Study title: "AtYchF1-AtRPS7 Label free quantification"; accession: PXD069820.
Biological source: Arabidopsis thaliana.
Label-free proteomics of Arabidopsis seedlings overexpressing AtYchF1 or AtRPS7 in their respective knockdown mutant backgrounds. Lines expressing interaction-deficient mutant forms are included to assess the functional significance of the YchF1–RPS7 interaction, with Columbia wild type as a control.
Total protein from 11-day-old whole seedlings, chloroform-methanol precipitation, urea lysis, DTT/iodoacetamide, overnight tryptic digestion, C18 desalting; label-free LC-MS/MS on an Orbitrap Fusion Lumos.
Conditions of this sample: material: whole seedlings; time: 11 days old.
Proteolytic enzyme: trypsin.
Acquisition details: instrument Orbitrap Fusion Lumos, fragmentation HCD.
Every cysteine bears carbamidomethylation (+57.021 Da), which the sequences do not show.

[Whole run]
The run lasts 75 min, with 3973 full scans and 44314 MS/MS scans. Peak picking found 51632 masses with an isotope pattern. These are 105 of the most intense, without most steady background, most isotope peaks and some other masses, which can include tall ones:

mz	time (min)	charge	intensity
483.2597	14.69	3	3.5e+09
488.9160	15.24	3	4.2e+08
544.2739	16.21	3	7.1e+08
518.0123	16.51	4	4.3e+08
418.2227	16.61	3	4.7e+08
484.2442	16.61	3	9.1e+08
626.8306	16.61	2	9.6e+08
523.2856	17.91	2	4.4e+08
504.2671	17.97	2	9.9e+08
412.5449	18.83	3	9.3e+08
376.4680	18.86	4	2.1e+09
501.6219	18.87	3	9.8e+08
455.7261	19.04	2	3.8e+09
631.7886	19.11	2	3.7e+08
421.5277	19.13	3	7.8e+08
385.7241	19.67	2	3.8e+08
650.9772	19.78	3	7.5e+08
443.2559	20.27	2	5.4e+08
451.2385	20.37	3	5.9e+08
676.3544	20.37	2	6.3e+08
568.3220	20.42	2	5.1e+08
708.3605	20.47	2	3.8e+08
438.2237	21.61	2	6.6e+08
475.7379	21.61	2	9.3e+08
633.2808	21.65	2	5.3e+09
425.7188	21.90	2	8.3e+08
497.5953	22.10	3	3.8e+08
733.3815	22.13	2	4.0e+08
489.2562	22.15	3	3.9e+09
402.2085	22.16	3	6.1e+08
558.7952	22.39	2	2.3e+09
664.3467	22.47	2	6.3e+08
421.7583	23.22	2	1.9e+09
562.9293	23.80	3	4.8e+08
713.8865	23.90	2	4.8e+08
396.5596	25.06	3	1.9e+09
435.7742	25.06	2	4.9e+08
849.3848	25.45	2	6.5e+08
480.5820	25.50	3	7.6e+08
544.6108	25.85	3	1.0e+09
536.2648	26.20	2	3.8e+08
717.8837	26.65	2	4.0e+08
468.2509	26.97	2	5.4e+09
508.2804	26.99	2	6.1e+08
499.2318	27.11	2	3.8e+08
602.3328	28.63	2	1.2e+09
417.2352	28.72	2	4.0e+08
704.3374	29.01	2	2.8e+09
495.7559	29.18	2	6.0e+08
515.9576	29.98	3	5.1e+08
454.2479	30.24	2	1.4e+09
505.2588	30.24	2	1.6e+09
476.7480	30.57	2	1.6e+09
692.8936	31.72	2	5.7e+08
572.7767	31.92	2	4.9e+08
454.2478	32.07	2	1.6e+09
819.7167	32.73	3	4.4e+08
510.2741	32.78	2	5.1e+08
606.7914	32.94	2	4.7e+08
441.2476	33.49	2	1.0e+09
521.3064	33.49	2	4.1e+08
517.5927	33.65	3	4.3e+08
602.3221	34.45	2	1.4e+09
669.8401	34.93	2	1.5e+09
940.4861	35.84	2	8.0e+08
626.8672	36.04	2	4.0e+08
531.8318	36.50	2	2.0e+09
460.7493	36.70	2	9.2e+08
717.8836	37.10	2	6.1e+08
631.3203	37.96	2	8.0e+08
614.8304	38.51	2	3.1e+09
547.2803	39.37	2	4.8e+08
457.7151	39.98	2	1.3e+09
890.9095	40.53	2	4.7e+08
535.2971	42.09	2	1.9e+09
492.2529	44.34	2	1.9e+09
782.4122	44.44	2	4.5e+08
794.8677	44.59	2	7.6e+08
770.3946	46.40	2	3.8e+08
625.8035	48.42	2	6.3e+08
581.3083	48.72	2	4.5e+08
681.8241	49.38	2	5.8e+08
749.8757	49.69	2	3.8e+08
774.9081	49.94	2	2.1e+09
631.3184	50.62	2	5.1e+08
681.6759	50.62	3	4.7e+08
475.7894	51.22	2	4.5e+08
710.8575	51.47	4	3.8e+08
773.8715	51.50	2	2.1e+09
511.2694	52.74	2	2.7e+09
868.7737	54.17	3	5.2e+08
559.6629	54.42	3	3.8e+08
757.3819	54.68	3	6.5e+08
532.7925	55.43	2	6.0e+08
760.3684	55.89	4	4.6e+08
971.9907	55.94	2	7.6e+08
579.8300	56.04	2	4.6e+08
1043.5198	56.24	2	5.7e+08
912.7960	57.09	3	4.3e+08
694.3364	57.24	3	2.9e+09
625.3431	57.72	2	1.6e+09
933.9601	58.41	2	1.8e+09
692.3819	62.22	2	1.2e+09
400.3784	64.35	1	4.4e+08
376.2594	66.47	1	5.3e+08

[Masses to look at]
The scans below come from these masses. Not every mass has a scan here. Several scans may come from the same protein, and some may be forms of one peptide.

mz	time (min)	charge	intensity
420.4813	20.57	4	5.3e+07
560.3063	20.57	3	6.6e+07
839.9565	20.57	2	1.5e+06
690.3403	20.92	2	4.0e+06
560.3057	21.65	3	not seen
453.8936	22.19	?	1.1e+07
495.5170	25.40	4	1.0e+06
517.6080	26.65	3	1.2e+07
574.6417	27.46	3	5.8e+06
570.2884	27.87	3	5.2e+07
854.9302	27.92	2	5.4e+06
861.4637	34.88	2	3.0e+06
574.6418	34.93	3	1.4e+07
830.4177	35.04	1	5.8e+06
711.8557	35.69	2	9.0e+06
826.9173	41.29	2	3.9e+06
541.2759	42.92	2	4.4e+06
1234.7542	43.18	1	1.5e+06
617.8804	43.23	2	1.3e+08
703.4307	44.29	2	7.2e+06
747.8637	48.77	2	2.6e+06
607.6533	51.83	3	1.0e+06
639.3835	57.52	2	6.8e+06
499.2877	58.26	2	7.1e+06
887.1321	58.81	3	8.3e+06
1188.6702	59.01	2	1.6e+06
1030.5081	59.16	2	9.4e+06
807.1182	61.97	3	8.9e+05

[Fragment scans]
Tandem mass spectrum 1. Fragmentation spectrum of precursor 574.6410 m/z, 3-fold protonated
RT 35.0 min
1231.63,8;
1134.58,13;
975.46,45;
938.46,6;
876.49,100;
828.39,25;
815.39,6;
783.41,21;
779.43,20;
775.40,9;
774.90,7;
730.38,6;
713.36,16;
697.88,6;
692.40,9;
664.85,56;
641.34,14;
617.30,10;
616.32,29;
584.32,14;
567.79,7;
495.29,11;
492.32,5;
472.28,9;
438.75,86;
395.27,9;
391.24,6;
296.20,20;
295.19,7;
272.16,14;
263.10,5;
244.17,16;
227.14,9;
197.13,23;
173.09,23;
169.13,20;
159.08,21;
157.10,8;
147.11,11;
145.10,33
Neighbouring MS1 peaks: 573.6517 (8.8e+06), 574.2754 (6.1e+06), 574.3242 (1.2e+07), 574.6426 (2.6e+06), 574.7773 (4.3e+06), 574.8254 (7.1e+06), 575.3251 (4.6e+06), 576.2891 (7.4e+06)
Ranking:
1. [Carbamyl]-IGNLSFQNYRPNKK (low, 40%)
Protein: Cytochrome f (petA, P56771), if the peptide is right
Fragment ions: 147.11 is y(1) | 641.34 is y(10)++ | 697.88 is y(11)++ | 783.41 is y(13)++ | 157.10 is b(1) | 774.90 is y(13)-NH3++ | 775.40 is y(13)-NH3++ iso1

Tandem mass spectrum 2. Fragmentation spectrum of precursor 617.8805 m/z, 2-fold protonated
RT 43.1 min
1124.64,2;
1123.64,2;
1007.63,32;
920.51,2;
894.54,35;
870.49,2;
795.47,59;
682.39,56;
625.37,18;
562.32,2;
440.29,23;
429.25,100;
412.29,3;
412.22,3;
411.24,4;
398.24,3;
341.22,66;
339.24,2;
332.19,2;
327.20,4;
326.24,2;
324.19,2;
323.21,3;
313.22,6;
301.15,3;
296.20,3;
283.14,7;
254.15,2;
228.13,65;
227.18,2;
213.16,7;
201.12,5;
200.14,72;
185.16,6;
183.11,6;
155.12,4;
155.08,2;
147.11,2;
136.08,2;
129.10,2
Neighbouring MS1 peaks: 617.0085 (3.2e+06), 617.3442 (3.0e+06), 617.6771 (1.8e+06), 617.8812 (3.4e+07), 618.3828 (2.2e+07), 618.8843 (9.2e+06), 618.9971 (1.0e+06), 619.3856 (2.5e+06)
Ranking:
1. NILVIGPVPGQK (very high, 99%)
Protein: Cytochrome f (petA, P56771)
Fragment ions: 147.11 is y(1) | 332.19 is y(3) | 429.25 is y(4) | 625.37 is y(6) | 682.39 is y(7) | 795.47 is y(8) | 398.24 is y(8)++ | 894.54 is y(9) | 1007.63 is y(10) | 228.13 is b(2) | 341.22 is b(3) | 440.29 is b(4) | 129.10 is y(1)-H2O | 411.24 is y(4)-H2O | 412.22 is y(4)-NH3 | 323.21 is b(3)-H2O | 324.19 is b(3)-NH3 | 200.14 is a(2) | 313.22 is a(3) | 412.29 is a(4) | 155.08 is GP internal | 185.16 is LV-CO internal | 213.16 is LV internal | 227.18 is IL internal | 254.15 is GPV internal | 283.14 is PGQ internal | 326.24 is ILV internal

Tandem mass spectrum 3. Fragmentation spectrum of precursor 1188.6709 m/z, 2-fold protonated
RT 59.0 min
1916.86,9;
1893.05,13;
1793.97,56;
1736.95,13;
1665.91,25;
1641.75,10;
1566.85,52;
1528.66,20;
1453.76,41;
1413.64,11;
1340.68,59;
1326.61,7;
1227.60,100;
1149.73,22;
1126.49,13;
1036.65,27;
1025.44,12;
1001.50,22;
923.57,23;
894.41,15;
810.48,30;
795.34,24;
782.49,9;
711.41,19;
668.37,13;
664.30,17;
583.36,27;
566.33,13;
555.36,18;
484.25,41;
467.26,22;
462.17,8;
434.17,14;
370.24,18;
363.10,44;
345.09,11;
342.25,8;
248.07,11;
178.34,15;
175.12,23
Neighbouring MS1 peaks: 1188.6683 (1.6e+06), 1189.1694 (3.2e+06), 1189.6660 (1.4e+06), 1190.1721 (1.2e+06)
Ranking:
1. KGALNVGAVLILPEGFELAPPDR (very high, 99%)
Protein: Cytochrome f (petA, P56771)
Fragment ions: 175.12 is y(1) | 484.25 is y(4) | 668.37 is y(6) | 1001.50 is y(9) | 1227.60 is y(11) | 1340.68 is y(12) | 1453.76 is y(13) | 1566.85 is y(14) | 1665.91 is y(15) | 1736.95 is y(16) | 1793.97 is y(17) | 370.24 is b(4) | 583.36 is b(6) | 711.41 is b(8) | 810.48 is b(9) | 923.57 is b(10) | 1036.65 is b(11) | 1149.73 is b(12) | 467.26 is b(5)-NH3 | 566.33 is b(6)-NH3 | 342.25 is a(4) | 555.36 is a(6) | 782.49 is a(9)
Another precursor seems to contribute: CSDVSSTIDSSLTMVMGDDMVK, 2+, precursor 1189.52. Ions: 248.07 is b(2) | 363.10 is b(3) | 462.17 is b(4) | 664.30 is y(6) | 795.34 is y(7) | 894.41 is y(8) | 1025.44 is y(9) | 1126.49 is y(10) | 1326.61 is y(12) | 1413.64 is y(13) | 1528.66 is y(14) | 1641.75 is y(15) | 1916.86 is y(18)

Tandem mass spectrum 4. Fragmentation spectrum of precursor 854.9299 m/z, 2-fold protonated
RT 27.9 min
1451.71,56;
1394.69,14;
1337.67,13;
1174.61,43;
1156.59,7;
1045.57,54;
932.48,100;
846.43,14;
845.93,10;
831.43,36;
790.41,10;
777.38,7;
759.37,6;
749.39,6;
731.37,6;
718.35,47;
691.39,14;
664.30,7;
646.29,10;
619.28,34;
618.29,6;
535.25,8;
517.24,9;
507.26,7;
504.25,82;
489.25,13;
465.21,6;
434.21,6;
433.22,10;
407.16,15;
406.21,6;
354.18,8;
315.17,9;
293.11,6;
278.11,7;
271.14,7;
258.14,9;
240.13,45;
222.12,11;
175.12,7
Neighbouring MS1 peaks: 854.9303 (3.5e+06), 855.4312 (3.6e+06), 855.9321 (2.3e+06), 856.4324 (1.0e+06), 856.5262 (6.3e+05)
Ranking:
1. EKGGYEITIVDASNGR (very high, 99%)
Protein: Cytochrome f (petA, P56771)
Fragment ions: 175.12 is y(1) | 433.22 is y(4) | 504.25 is y(5) | 619.28 is y(6) | 718.35 is y(7) | 831.43 is y(8) | 932.48 is y(9) | 1045.57 is y(10) | 1174.61 is y(11) | 1337.67 is y(12) | 1394.69 is y(13) | 1451.71 is y(14) | 790.41 is y(15)++ | 258.14 is b(2) | 315.17 is b(3) | 535.25 is b(5) | 664.30 is b(6) | 777.38 is b(7) | 1156.59 is y(11)-H2O | 240.13 is b(2)-H2O | 354.18 is b(4)-H2O | 517.24 is b(5)-H2O | 646.29 is b(6)-H2O | 759.37 is b(7)-H2O | 507.26 is a(5) | 749.39 is a(7) | 845.93 is parent-H2O++ | 278.11 is GGY internal | 293.11 is YE internal | 406.21 is KGGY internal | 407.16 is GGYE internal | 846.43 is parent-H2O++ iso1

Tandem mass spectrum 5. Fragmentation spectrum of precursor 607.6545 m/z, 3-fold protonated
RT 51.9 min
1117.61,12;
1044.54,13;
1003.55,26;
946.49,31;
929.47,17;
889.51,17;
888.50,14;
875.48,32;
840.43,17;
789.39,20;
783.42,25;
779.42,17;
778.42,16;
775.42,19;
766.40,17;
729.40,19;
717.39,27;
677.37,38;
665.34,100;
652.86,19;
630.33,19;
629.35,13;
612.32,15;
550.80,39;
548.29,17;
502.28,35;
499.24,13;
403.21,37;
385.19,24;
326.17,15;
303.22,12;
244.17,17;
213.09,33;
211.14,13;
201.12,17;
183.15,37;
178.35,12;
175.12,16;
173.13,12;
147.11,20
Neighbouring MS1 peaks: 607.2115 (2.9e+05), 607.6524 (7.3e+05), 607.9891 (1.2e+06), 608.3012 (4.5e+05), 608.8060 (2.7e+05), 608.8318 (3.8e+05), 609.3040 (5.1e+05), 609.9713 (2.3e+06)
Ranking:
1. DVHFLK[Carbamyl]YPIYVGGNR (high, 90%)
Protein: Cytochrome f (petA, P56771)
Fragment ions: 175.12 is y(1) | 403.21 is y(4) | 502.28 is y(5) | 665.34 is y(6) | 778.42 is y(7) | 875.48 is y(8) | 499.24 is b(4) | 612.32 is b(5) | 783.42 is b(6) | 946.49 is b(7) | 766.40 is b(6)-NH3

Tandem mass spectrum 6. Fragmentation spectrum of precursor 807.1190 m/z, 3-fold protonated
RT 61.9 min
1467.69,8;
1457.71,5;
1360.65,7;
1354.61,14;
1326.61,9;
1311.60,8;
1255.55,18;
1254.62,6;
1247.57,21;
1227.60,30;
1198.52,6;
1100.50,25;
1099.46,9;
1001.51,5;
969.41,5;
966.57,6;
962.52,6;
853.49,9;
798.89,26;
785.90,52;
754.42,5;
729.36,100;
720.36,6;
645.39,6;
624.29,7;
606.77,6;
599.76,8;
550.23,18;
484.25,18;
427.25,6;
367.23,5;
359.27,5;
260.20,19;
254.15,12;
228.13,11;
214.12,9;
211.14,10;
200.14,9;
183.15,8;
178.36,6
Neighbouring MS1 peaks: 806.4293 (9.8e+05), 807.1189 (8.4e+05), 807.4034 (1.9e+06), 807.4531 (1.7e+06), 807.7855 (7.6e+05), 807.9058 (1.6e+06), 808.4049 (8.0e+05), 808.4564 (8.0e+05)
Ranking:
1. K[Carbamyl]GALNVGAVLILPEGFELAPPDR (very low, 35%)
Protein: Cytochrome f (petA, P56771), if the peptide is right
Fragment ions: 484.25 is y(4) | 1001.51 is y(9) | 1227.60 is y(11) | 754.42 is b(8) | 853.49 is b(9) | 427.25 is b(9)++ | 966.57 is b(10) | 645.39 is b(13)++

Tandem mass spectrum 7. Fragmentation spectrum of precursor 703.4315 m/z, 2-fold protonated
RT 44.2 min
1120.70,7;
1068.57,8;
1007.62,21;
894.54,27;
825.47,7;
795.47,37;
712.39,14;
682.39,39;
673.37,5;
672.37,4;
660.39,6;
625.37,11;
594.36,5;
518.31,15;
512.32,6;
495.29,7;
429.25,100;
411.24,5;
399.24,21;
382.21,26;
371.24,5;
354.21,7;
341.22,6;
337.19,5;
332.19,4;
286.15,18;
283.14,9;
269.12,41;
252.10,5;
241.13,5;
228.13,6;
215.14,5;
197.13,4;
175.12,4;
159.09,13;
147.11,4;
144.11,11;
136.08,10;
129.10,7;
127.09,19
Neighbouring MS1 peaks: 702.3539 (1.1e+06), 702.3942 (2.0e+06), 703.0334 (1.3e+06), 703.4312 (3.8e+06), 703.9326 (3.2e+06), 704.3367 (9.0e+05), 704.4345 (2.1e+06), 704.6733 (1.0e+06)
Against scan 2, this peptide measures about 171.10 Da heavier. The peaks in common include that scan's y(1), y(3), y(4), y(6), y(7), y(8), y(9) and y(10). Shifted by that mass: that scan's b(2) to 399.24 (b(3) here), b(3) to 512.32 (b(4) here).
Ranking:
1. K[Carbamyl]NILVIGPVPGQK (moderate, 80%)
2. [Carbamyl]-KNILVIGPVPGQK (very low, 5%)
The fragments leave the site open.
Protein: Cytochrome f (petA, P56771)
Fragment ions for the leading candidate: 147.11 is y(1) | 332.19 is y(3) | 429.25 is y(4) | 625.37 is y(6) | 682.39 is y(7) | 795.47 is y(8) | 894.54 is y(9) | 1007.62 is y(10) | 1120.70 is y(11) | 286.15 is b(2) | 399.24 is b(3) | 512.32 is b(4) | 129.10 is y(1)-H2O | 411.24 is y(4)-H2O | 269.12 is b(2)-NH3 | 382.21 is b(3)-NH3 | 495.29 is b(4)-NH3 | 594.36 is b(5)-NH3 | 144.11 is a(1) | 371.24 is a(3) | 197.13 is PV internal | 228.13 is NI internal | 283.14 is PGQ internal | 341.22 is NIL internal

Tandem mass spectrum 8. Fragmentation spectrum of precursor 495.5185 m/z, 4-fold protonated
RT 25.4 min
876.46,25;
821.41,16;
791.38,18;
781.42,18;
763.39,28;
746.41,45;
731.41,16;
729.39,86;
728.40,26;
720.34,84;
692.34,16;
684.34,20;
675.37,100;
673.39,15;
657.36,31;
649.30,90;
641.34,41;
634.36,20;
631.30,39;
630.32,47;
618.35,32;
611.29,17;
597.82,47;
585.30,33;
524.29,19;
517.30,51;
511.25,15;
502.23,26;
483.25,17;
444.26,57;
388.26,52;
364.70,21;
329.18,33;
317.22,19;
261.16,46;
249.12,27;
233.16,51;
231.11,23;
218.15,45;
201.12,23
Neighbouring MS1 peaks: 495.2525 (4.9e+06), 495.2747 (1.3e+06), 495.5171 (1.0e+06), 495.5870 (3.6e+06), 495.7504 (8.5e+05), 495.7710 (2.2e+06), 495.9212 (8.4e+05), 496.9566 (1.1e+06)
Ranking:
1. EK[Carbamyl]IGNLSFQNYRPNKK (very low, 20%)
2. [Carbamyl]-EKIGNLSFQNYRPNKK (very low, 15%)
The fragments leave the site open.
Protein: Cytochrome f (petA, P56771), if the peptide is right
Fragment ions for the leading candidate: 524.29 is y(8)++ | 597.82 is y(9)++ | 641.34 is y(10)++ | 585.30 is b(5)

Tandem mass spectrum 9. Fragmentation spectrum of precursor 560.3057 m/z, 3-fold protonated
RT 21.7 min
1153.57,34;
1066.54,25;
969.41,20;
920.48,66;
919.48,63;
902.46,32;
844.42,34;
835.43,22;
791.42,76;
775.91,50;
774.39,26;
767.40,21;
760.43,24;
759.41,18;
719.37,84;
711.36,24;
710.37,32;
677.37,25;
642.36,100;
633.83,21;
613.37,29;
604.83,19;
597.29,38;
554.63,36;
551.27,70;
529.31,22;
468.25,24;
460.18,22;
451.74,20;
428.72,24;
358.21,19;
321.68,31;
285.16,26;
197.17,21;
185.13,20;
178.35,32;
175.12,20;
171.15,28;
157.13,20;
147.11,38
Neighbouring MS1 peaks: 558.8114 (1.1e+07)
Ranking:
1. KIGNLSFQNYRPNK (very high, 99%)
Protein: Cytochrome f (petA, P56771)
Fragment ions: 147.11 is y(1) | 358.21 is y(3) | 677.37 is y(5) | 791.42 is y(6) | 919.48 is y(7) | 1066.54 is y(8) | 1153.57 is y(9) | 633.83 is y(10)++ | 719.37 is y(12)++ | 775.91 is y(13)++ | 613.37 is b(6) | 774.39 is y(6)-NH3 | 767.40 is y(13)-NH3++ | 554.63 is parent-NH3+++ | 285.16 is IGN internal | 920.48 is y(7) iso1

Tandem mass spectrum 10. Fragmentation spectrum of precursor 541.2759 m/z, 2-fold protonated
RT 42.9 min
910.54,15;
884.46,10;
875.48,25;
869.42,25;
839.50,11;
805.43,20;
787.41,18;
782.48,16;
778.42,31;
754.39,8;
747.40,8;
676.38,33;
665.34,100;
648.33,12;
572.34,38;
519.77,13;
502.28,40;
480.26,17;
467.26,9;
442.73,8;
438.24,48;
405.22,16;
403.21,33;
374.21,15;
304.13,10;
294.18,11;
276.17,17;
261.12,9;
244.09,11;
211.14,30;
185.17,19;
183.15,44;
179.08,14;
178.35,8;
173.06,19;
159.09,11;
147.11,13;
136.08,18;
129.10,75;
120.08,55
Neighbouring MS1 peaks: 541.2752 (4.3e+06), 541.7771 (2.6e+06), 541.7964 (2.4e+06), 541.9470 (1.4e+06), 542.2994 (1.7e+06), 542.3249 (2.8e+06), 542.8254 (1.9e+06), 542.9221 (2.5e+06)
Against scan 5, the neutral mass is about 739.40 Da lighter. Recurring here: scan 5's y(4), y(5), y(6), y(7) and y(8).
Ranking:
1. [Carbamyl]-YPIYVGGNR (high, 85%)
Protein: Cytochrome f (petA, P56771)
Fragment ions: 403.21 is y(4) | 502.28 is y(5) | 665.34 is y(6) | 778.42 is y(7) | 875.48 is y(8) | 438.24 is y(8)++ | 304.13 is b(2) | 179.08 is a(1) | 374.21 is PIY internal | 136.08 is immonium Y

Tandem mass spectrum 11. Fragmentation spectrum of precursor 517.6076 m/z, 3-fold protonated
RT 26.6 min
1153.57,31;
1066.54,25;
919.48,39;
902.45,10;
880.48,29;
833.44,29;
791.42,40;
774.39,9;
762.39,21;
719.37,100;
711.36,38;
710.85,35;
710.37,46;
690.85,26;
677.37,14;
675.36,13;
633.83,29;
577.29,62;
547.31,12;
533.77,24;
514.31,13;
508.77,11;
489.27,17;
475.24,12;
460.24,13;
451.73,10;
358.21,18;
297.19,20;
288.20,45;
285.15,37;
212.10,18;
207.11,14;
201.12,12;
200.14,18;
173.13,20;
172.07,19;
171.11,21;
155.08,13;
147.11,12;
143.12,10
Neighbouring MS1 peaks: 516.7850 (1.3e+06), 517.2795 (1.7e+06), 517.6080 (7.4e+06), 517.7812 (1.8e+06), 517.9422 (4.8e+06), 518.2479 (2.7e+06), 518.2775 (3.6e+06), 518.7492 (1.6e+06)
Against scan 9, this peptide measures about 128.09 Da lighter. Shared peaks include that scan's y(3), y(5), y(6), y(7), y(8), y(9), y(10)++ and y(12)++.
Ranking:
1. IGNLSFQNYRPNK (very high, 99%)
Protein: Cytochrome f (petA, P56771)
Fragment ions: 147.11 is y(1) | 358.21 is y(3) | 514.31 is y(4) | 677.37 is y(5) | 791.42 is y(6) | 919.48 is y(7) | 460.24 is y(7)++ | 1066.54 is y(8) | 533.77 is y(8)++ | 1153.57 is y(9) | 577.29 is y(9)++ | 633.83 is y(10)++ | 690.85 is y(11)++ | 719.37 is y(12)++ | 171.11 is b(2) | 285.15 is b(3) | 774.39 is y(6)-NH3 | 902.45 is y(7)-NH3 | 451.73 is y(7)-NH3++ | 710.85 is y(12)-NH3++ | 143.12 is a(2) | 172.07 is GN internal | 173.13 is LS-CO internal | 201.12 is LS internal | 212.10 is PN internal | 711.36 is y(12)-NH3++ iso1

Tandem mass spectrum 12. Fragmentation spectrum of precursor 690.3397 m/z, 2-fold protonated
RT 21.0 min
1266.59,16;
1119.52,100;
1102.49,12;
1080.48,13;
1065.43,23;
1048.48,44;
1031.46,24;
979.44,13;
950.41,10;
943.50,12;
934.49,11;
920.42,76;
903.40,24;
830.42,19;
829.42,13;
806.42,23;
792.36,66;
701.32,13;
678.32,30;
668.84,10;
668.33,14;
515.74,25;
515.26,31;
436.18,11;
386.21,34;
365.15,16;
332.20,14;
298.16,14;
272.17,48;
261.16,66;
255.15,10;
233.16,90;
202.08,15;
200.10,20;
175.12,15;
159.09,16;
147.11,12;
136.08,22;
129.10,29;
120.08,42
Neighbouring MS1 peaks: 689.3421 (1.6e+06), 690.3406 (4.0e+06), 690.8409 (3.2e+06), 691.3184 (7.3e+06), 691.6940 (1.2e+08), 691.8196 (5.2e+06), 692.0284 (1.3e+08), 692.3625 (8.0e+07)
Ranking:
1. IFAQQNYENPR (very high, 99%)
Protein: Cytochrome f (petA, P56771)
Fragment ions: 175.12 is y(1) | 272.17 is y(2) | 386.21 is y(3) | 515.26 is y(4) | 678.32 is y(5) | 792.36 is y(6) | 920.42 is y(7) | 1048.48 is y(8) | 1119.52 is y(9) | 1266.59 is y(10) | 261.16 is b(2) | 332.20 is b(3) | 255.15 is y(2)-NH3 | 903.40 is y(7)-NH3 | 1031.46 is y(8)-NH3 | 515.74 is y(8)-H2O++ | 1102.49 is y(9)-NH3 | 233.16 is a(2) | 200.10 is AQ internal | 120.08 is immonium F | 136.08 is immonium Y

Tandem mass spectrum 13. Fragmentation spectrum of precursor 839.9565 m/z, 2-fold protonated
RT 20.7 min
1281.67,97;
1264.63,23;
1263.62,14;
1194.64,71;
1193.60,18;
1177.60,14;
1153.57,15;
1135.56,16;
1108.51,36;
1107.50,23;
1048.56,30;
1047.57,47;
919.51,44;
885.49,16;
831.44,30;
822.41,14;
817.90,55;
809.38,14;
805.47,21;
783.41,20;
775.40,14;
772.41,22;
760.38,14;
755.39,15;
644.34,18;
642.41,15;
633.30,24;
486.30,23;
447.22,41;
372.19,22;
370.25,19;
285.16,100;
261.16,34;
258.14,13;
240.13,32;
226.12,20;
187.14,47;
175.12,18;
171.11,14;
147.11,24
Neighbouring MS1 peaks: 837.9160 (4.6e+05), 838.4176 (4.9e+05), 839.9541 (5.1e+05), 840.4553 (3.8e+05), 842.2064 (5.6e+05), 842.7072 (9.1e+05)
Against scan 11, this peptide measures about 128.10 Da heavier. The peaks in common include that scan's b(2), b(3) and y(1). Shifted by that mass: scan 11's y(3) to 486.30 (y(4) here), y(4) to 642.41 (y(5) here), y(5) to 805.47 (y(6) here), y(6) to 919.51 (y(7) here), y(7) to 1047.57 (y(8) here).
Ranking:
1. IGNLSFQNYRPNKK (very high, 98%)
Protein: Cytochrome f (petA, P56771)
Fragment ions: 147.11 is y(1) | 486.30 is y(4) | 642.41 is y(5) | 805.47 is y(6) | 919.51 is y(7) | 1047.57 is y(8) | 1194.64 is y(9) | 1281.67 is y(10) | 783.41 is y(13)++ | 171.11 is b(2) | 285.16 is b(3) | 1193.60 is b(10) | 1177.60 is y(9)-NH3 | 1264.63 is y(10)-NH3 | 831.44 is parent-NH3++ | 372.19 is GNLS internal

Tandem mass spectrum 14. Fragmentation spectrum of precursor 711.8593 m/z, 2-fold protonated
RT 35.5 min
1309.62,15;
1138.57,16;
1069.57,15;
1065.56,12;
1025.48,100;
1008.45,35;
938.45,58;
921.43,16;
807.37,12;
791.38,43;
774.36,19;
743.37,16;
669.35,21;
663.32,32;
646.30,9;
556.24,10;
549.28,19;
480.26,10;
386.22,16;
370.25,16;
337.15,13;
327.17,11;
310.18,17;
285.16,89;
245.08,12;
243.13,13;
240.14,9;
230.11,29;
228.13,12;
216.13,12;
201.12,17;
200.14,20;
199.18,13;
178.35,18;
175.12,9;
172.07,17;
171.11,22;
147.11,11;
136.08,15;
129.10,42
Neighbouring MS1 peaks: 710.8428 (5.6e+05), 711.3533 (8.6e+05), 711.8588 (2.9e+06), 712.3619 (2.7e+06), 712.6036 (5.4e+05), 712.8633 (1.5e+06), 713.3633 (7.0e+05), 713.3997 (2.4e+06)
Relative to scan 11, this peptide measures about 128.10 Da lighter. The peaks in common include that scan's b(2) and b(3). Moved by the same mass: scan 11's y(3) to 230.11 (y(2) here), y(4) to 386.22 (y(3) here), y(5) to 549.28 (y(4) here), y(6) to 663.32 (y(5) here), y(7) to 791.38 (y(6) here).
Ranking:
1. IGNLSFQNYRPN (very high, 99%)
Protein: Cytochrome f (petA, P56771)
Fragment ions: 230.11 is y(2) | 386.22 is y(3) | 549.28 is y(4) | 663.32 is y(5) | 791.38 is y(6) | 938.45 is y(7) | 1025.48 is y(8) | 1138.57 is y(9) | 1309.62 is y(11) | 171.11 is b(2) | 285.16 is b(3) | 646.30 is y(5)-NH3 | 774.36 is y(6)-NH3 | 921.43 is y(7)-NH3 | 1008.45 is y(8)-NH3 | 743.37 is b(7)-NH3 | 172.07 is GN internal | 200.14 is NL-CO internal | 201.12 is LS internal | 228.13 is NL internal | 136.08 is immonium Y

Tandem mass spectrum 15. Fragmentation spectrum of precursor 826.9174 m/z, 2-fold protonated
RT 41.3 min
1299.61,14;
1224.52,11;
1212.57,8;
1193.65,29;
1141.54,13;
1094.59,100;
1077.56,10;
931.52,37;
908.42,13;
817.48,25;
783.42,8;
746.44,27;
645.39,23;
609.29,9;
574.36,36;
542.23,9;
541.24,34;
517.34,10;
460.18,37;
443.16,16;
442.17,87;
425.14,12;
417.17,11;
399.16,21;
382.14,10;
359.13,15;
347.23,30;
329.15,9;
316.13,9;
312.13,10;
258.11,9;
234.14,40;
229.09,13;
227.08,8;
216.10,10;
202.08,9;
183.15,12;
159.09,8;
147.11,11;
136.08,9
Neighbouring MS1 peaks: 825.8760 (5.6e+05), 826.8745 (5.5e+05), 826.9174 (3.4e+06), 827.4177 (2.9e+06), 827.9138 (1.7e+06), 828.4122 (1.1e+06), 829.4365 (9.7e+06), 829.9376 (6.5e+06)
Ranking:
1. [Carbamyl]-SNNTVYNATAGGIISK (high, 90%)
Protein: Cytochrome f (petA, P56771)
Fragment ions: 147.11 is y(1) | 234.14 is y(2) | 347.23 is y(3) | 517.34 is y(5) | 574.36 is y(6) | 645.39 is y(7) | 746.44 is y(8) | 817.48 is y(9) | 931.52 is y(10) | 1094.59 is y(11) | 1193.65 is y(12) | 359.13 is b(3) | 460.18 is b(4) | 1077.56 is y(11)-NH3 | 227.08 is b(2)-H2O | 442.17 is b(4)-H2O | 541.24 is b(5)-H2O | 216.10 is NT internal | 229.09 is NN internal | 136.08 is immonium Y

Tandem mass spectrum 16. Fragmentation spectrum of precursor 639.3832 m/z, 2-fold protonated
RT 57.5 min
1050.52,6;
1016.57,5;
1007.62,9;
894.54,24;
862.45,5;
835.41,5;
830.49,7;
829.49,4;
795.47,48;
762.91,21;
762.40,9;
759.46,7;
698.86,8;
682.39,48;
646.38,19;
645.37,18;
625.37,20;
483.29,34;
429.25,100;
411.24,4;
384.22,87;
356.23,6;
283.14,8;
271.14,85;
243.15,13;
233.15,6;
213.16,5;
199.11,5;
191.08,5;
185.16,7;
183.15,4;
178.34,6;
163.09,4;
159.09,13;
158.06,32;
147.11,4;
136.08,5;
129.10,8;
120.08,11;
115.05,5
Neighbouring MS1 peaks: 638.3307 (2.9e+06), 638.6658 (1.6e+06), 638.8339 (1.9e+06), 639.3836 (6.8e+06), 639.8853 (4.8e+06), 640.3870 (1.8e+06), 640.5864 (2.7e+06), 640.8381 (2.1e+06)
Relative to scan 2, the neutral mass is about 43.01 Da heavier. The peaks in common include scan 2's y(1), y(4), y(6), y(7), y(8), y(9) and y(10). Moved by the same mass: scan 2's b(2) to 271.14, b(3) to 384.22, b(4) to 483.29.
Ranking:
1. [Carbamyl]-NILVIGPVPGQK (high, 90%)
Protein: Cytochrome f (petA, P56771)
Fragment ions: 147.11 is y(1) | 429.25 is y(4) | 625.37 is y(6) | 682.39 is y(7) | 795.47 is y(8) | 894.54 is y(9) | 1007.62 is y(10) | 158.06 is b(1) | 271.14 is b(2) | 384.22 is b(3) | 483.29 is b(4) | 129.10 is y(1)-H2O | 411.24 is y(4)-H2O | 243.15 is a(2) | 356.23 is a(3) | 185.16 is LV-CO internal | 213.16 is LV internal | 283.14 is PGQ internal

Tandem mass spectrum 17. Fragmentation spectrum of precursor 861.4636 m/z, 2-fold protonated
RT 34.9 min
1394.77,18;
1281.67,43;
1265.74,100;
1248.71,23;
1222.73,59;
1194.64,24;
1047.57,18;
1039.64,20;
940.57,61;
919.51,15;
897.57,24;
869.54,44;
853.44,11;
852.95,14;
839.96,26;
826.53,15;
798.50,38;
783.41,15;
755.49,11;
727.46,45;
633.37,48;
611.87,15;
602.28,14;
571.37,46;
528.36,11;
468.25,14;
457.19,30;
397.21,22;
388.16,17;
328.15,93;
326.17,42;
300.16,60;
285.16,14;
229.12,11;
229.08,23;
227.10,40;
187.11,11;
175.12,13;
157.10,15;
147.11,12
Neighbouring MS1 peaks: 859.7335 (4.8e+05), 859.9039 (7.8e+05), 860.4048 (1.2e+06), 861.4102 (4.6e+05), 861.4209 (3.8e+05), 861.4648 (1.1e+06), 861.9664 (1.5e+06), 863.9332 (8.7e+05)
Ranking:
1. [Carbamyl]-IGNLSFQNYRPNKK (very low, 35%)
Protein: Cytochrome f (petA, P56771), if the peptide is right
Fragment ions: 147.11 is y(1) | 919.51 is y(7) | 1047.57 is y(8) | 1194.64 is y(9) | 1281.67 is y(10) | 783.41 is y(13)++ | 157.10 is b(1) | 852.95 is parent-NH3++

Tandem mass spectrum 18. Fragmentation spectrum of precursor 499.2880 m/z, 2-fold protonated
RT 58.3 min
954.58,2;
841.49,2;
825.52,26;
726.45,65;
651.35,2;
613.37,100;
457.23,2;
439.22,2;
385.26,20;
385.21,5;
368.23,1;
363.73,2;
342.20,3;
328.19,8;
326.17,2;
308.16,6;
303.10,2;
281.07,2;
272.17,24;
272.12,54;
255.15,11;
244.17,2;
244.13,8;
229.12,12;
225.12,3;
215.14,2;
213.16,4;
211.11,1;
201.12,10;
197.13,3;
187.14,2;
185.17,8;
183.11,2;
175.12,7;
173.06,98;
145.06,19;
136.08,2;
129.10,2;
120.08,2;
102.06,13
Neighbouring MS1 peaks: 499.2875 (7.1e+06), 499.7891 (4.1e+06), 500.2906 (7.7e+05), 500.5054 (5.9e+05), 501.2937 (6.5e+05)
Ranking:
1. [Carbamyl]-EVIDIIPR (high, 90%)
Protein: Cytochrome f (petA, P56771)
Fragment ions: 175.12 is y(1) | 272.17 is y(2) | 385.26 is y(3) | 613.37 is y(5) | 726.45 is y(6) | 363.73 is y(6)++ | 825.52 is y(7) | 173.06 is b(1) | 272.12 is b(2) | 385.21 is b(3) | 255.15 is y(2)-NH3 | 368.23 is y(3)-NH3 | 145.06 is a(1) | 244.13 is a(2) | 185.17 is VI-CO internal | 201.12 is ID-CO internal | 213.16 is VI internal | 229.12 is ID internal | 328.19 is VID internal | 342.20 is IDI internal | 102.06 is immonium E

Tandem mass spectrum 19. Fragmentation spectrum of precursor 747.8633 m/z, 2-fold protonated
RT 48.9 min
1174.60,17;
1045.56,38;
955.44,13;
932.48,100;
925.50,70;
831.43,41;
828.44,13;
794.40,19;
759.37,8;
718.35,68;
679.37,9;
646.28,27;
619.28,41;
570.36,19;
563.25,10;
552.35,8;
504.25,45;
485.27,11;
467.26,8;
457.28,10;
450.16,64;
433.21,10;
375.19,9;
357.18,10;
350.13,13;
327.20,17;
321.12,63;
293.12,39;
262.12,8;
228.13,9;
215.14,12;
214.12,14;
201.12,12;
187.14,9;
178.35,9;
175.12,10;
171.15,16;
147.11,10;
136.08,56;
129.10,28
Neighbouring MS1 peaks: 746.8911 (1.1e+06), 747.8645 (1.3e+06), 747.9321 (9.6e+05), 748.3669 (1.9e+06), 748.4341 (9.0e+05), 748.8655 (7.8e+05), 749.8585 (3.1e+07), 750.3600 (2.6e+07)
Against scan 4, the neutral mass is about 214.13 Da lighter. The peaks in common include that scan's y(4), y(5), y(6), y(7), y(8), y(9), y(10) and y(11). Shifted by that mass: scan 4's b(5) to 321.12 (b(3) here), b(6) to 450.16 (b(4) here), b(7) to 563.25 (b(5) here).
Ranking:
1. [Carbamyl]-GGYEITIVDASNGR (high, 85%)
Protein: Cytochrome f (petA, P56771)
Fragment ions: 175.12 is y(1) | 433.21 is y(4) | 504.25 is y(5) | 619.28 is y(6) | 718.35 is y(7) | 831.43 is y(8) | 932.48 is y(9) | 1045.56 is y(10) | 1174.60 is y(11) | 321.12 is b(3) | 450.16 is b(4) | 563.25 is b(5) | 646.28 is b(6)-H2O | 759.37 is b(7)-H2O | 293.12 is a(3) | 187.14 is IT-CO internal | 215.14 is IT internal | 350.13 is GYE internal | 136.08 is immonium Y

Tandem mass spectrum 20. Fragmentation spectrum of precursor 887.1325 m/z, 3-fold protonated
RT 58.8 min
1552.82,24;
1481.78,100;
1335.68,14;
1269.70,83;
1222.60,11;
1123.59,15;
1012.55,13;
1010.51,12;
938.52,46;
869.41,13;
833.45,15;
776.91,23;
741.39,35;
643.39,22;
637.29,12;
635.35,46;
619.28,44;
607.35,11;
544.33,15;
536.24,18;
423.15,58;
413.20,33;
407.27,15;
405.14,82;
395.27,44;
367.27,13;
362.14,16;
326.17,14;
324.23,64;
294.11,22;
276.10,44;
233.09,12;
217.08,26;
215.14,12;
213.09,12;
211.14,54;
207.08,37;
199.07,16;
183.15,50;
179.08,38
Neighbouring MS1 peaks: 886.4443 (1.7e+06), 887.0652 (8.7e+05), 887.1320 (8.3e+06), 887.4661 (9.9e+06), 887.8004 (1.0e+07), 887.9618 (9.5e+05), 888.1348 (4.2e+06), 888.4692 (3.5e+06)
Ranking:
1. [Carbamyl]-YSEITFPILAPDPATNKDVHFLK (high, 90%)
Protein: Cytochrome f (petA, P56771)
Fragment ions: 407.27 is y(3) | 544.33 is y(4) | 643.39 is y(5) | 1269.70 is y(11) | 635.35 is y(11)++ | 1481.78 is y(13) | 741.39 is y(13)++ | 1552.82 is y(14) | 776.91 is y(14)++ | 833.45 is y(15)++ | 938.52 is y(17)++ | 207.08 is b(1) | 294.11 is b(2) | 423.15 is b(3) | 536.24 is b(4) | 637.29 is b(5) | 276.10 is b(2)-H2O | 405.14 is b(3)-H2O | 619.28 is b(5)-H2O | 179.08 is a(1) | 183.15 is PI-CO internal | 199.07 is SE-H2O internal | 211.14 is PI internal | 213.09 is PD internal | 215.14 is IT internal | 217.08 is SE internal | 324.23 is PIL internal | 395.27 is PILA internal | 607.35 is PILAPD internal

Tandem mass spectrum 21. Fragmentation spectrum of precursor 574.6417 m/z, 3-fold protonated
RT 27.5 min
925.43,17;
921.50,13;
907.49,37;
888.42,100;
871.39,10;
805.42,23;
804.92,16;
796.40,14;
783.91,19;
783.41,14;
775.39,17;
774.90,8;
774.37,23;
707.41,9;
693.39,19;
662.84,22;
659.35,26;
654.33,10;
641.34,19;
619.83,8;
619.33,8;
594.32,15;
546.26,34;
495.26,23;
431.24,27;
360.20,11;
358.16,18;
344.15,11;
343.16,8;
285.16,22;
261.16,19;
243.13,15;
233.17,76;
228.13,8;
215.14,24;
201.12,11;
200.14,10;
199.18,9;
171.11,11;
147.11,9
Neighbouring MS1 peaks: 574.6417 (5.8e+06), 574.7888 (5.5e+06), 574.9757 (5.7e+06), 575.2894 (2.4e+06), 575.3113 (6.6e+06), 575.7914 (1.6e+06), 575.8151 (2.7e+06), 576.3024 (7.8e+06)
Ranking:
1. IGNLSFQNYRPNK[Carbamyl]K (very low, 25%)
2. IGNLSFQNYRPNKK[Carbamyl] (very low, 5%)
The fragments leave the site open.
Protein: Cytochrome f (petA, P56771), if the peptide is right
Fragment ions for the leading candidate: 147.11 is y(1) | 619.33 is y(9)++ | 662.84 is y(10)++ | 804.92 is y(13)++ | 171.11 is b(2) | 285.16 is b(3) | 654.33 is y(10)-NH3++ | 796.40 is y(13)-NH3++ | 619.83 is y(9)++ iso1 | 805.42 is y(13)++ iso1

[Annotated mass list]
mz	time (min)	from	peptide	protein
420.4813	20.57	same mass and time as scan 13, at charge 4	IGNLSFQNYRPNKK	petA
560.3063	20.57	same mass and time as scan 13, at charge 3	IGNLSFQNYRPNKK	petA
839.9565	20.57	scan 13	IGNLSFQNYRPNKK	petA
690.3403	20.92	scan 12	IFAQQNYENPR	petA
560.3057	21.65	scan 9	KIGNLSFQNYRPNK	petA
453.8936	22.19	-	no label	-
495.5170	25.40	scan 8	EK[Carbamyl]IGNLSFQNYRPNKK (only a guess)	petA, if the peptide is right
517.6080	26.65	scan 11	IGNLSFQNYRPNK	petA
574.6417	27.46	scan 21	IGNLSFQNYRPNK[Carbamyl]K (only a guess)	petA, if the peptide is right
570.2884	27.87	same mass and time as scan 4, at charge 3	EKGGYEITIVDASNGR	petA
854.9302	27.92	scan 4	EKGGYEITIVDASNGR	petA
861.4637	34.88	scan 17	[Carbamyl]-IGNLSFQNYRPNKK (only a guess)	petA, if the peptide is right
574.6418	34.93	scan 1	[Carbamyl]-IGNLSFQNYRPNKK (only a guess)	petA, if the peptide is right
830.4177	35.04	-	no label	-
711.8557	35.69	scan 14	IGNLSFQNYRPN	petA
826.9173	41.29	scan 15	[Carbamyl]-SNNTVYNATAGGIISK	petA
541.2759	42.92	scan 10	[Carbamyl]-YPIYVGGNR	petA
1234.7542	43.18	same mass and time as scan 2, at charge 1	NILVIGPVPGQK	petA
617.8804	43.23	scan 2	NILVIGPVPGQK	petA
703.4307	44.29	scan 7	K[Carbamyl]NILVIGPVPGQK (site uncertain)	petA
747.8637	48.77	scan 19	[Carbamyl]-GGYEITIVDASNGR	petA
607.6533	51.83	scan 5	DVHFLK[Carbamyl]YPIYVGGNR	petA
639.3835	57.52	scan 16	[Carbamyl]-NILVIGPVPGQK	petA
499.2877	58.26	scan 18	[Carbamyl]-EVIDIIPR	petA
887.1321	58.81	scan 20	[Carbamyl]-YSEITFPILAPDPATNKDVHFLK	petA
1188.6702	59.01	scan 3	KGALNVGAVLILPEGFELAPPDR	petA
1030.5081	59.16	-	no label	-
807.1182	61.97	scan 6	K[Carbamyl]GALNVGAVLILPEGFELAPPDR (only a guess)	petA, if the peptide is right

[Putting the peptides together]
- Scans 2, 3, 4, 5, 7, 9, 10, 11, 12, 13, 14, 15, 16, 18, 19 and 20: 15 peptides of Cytochrome f (petA, P56771). These scans cover residues 38-48, 101-123, 131-189, 201-216 and 221-244 of its 320 residues. Scans 1, 6, 8, 17 and 21 may belong here too.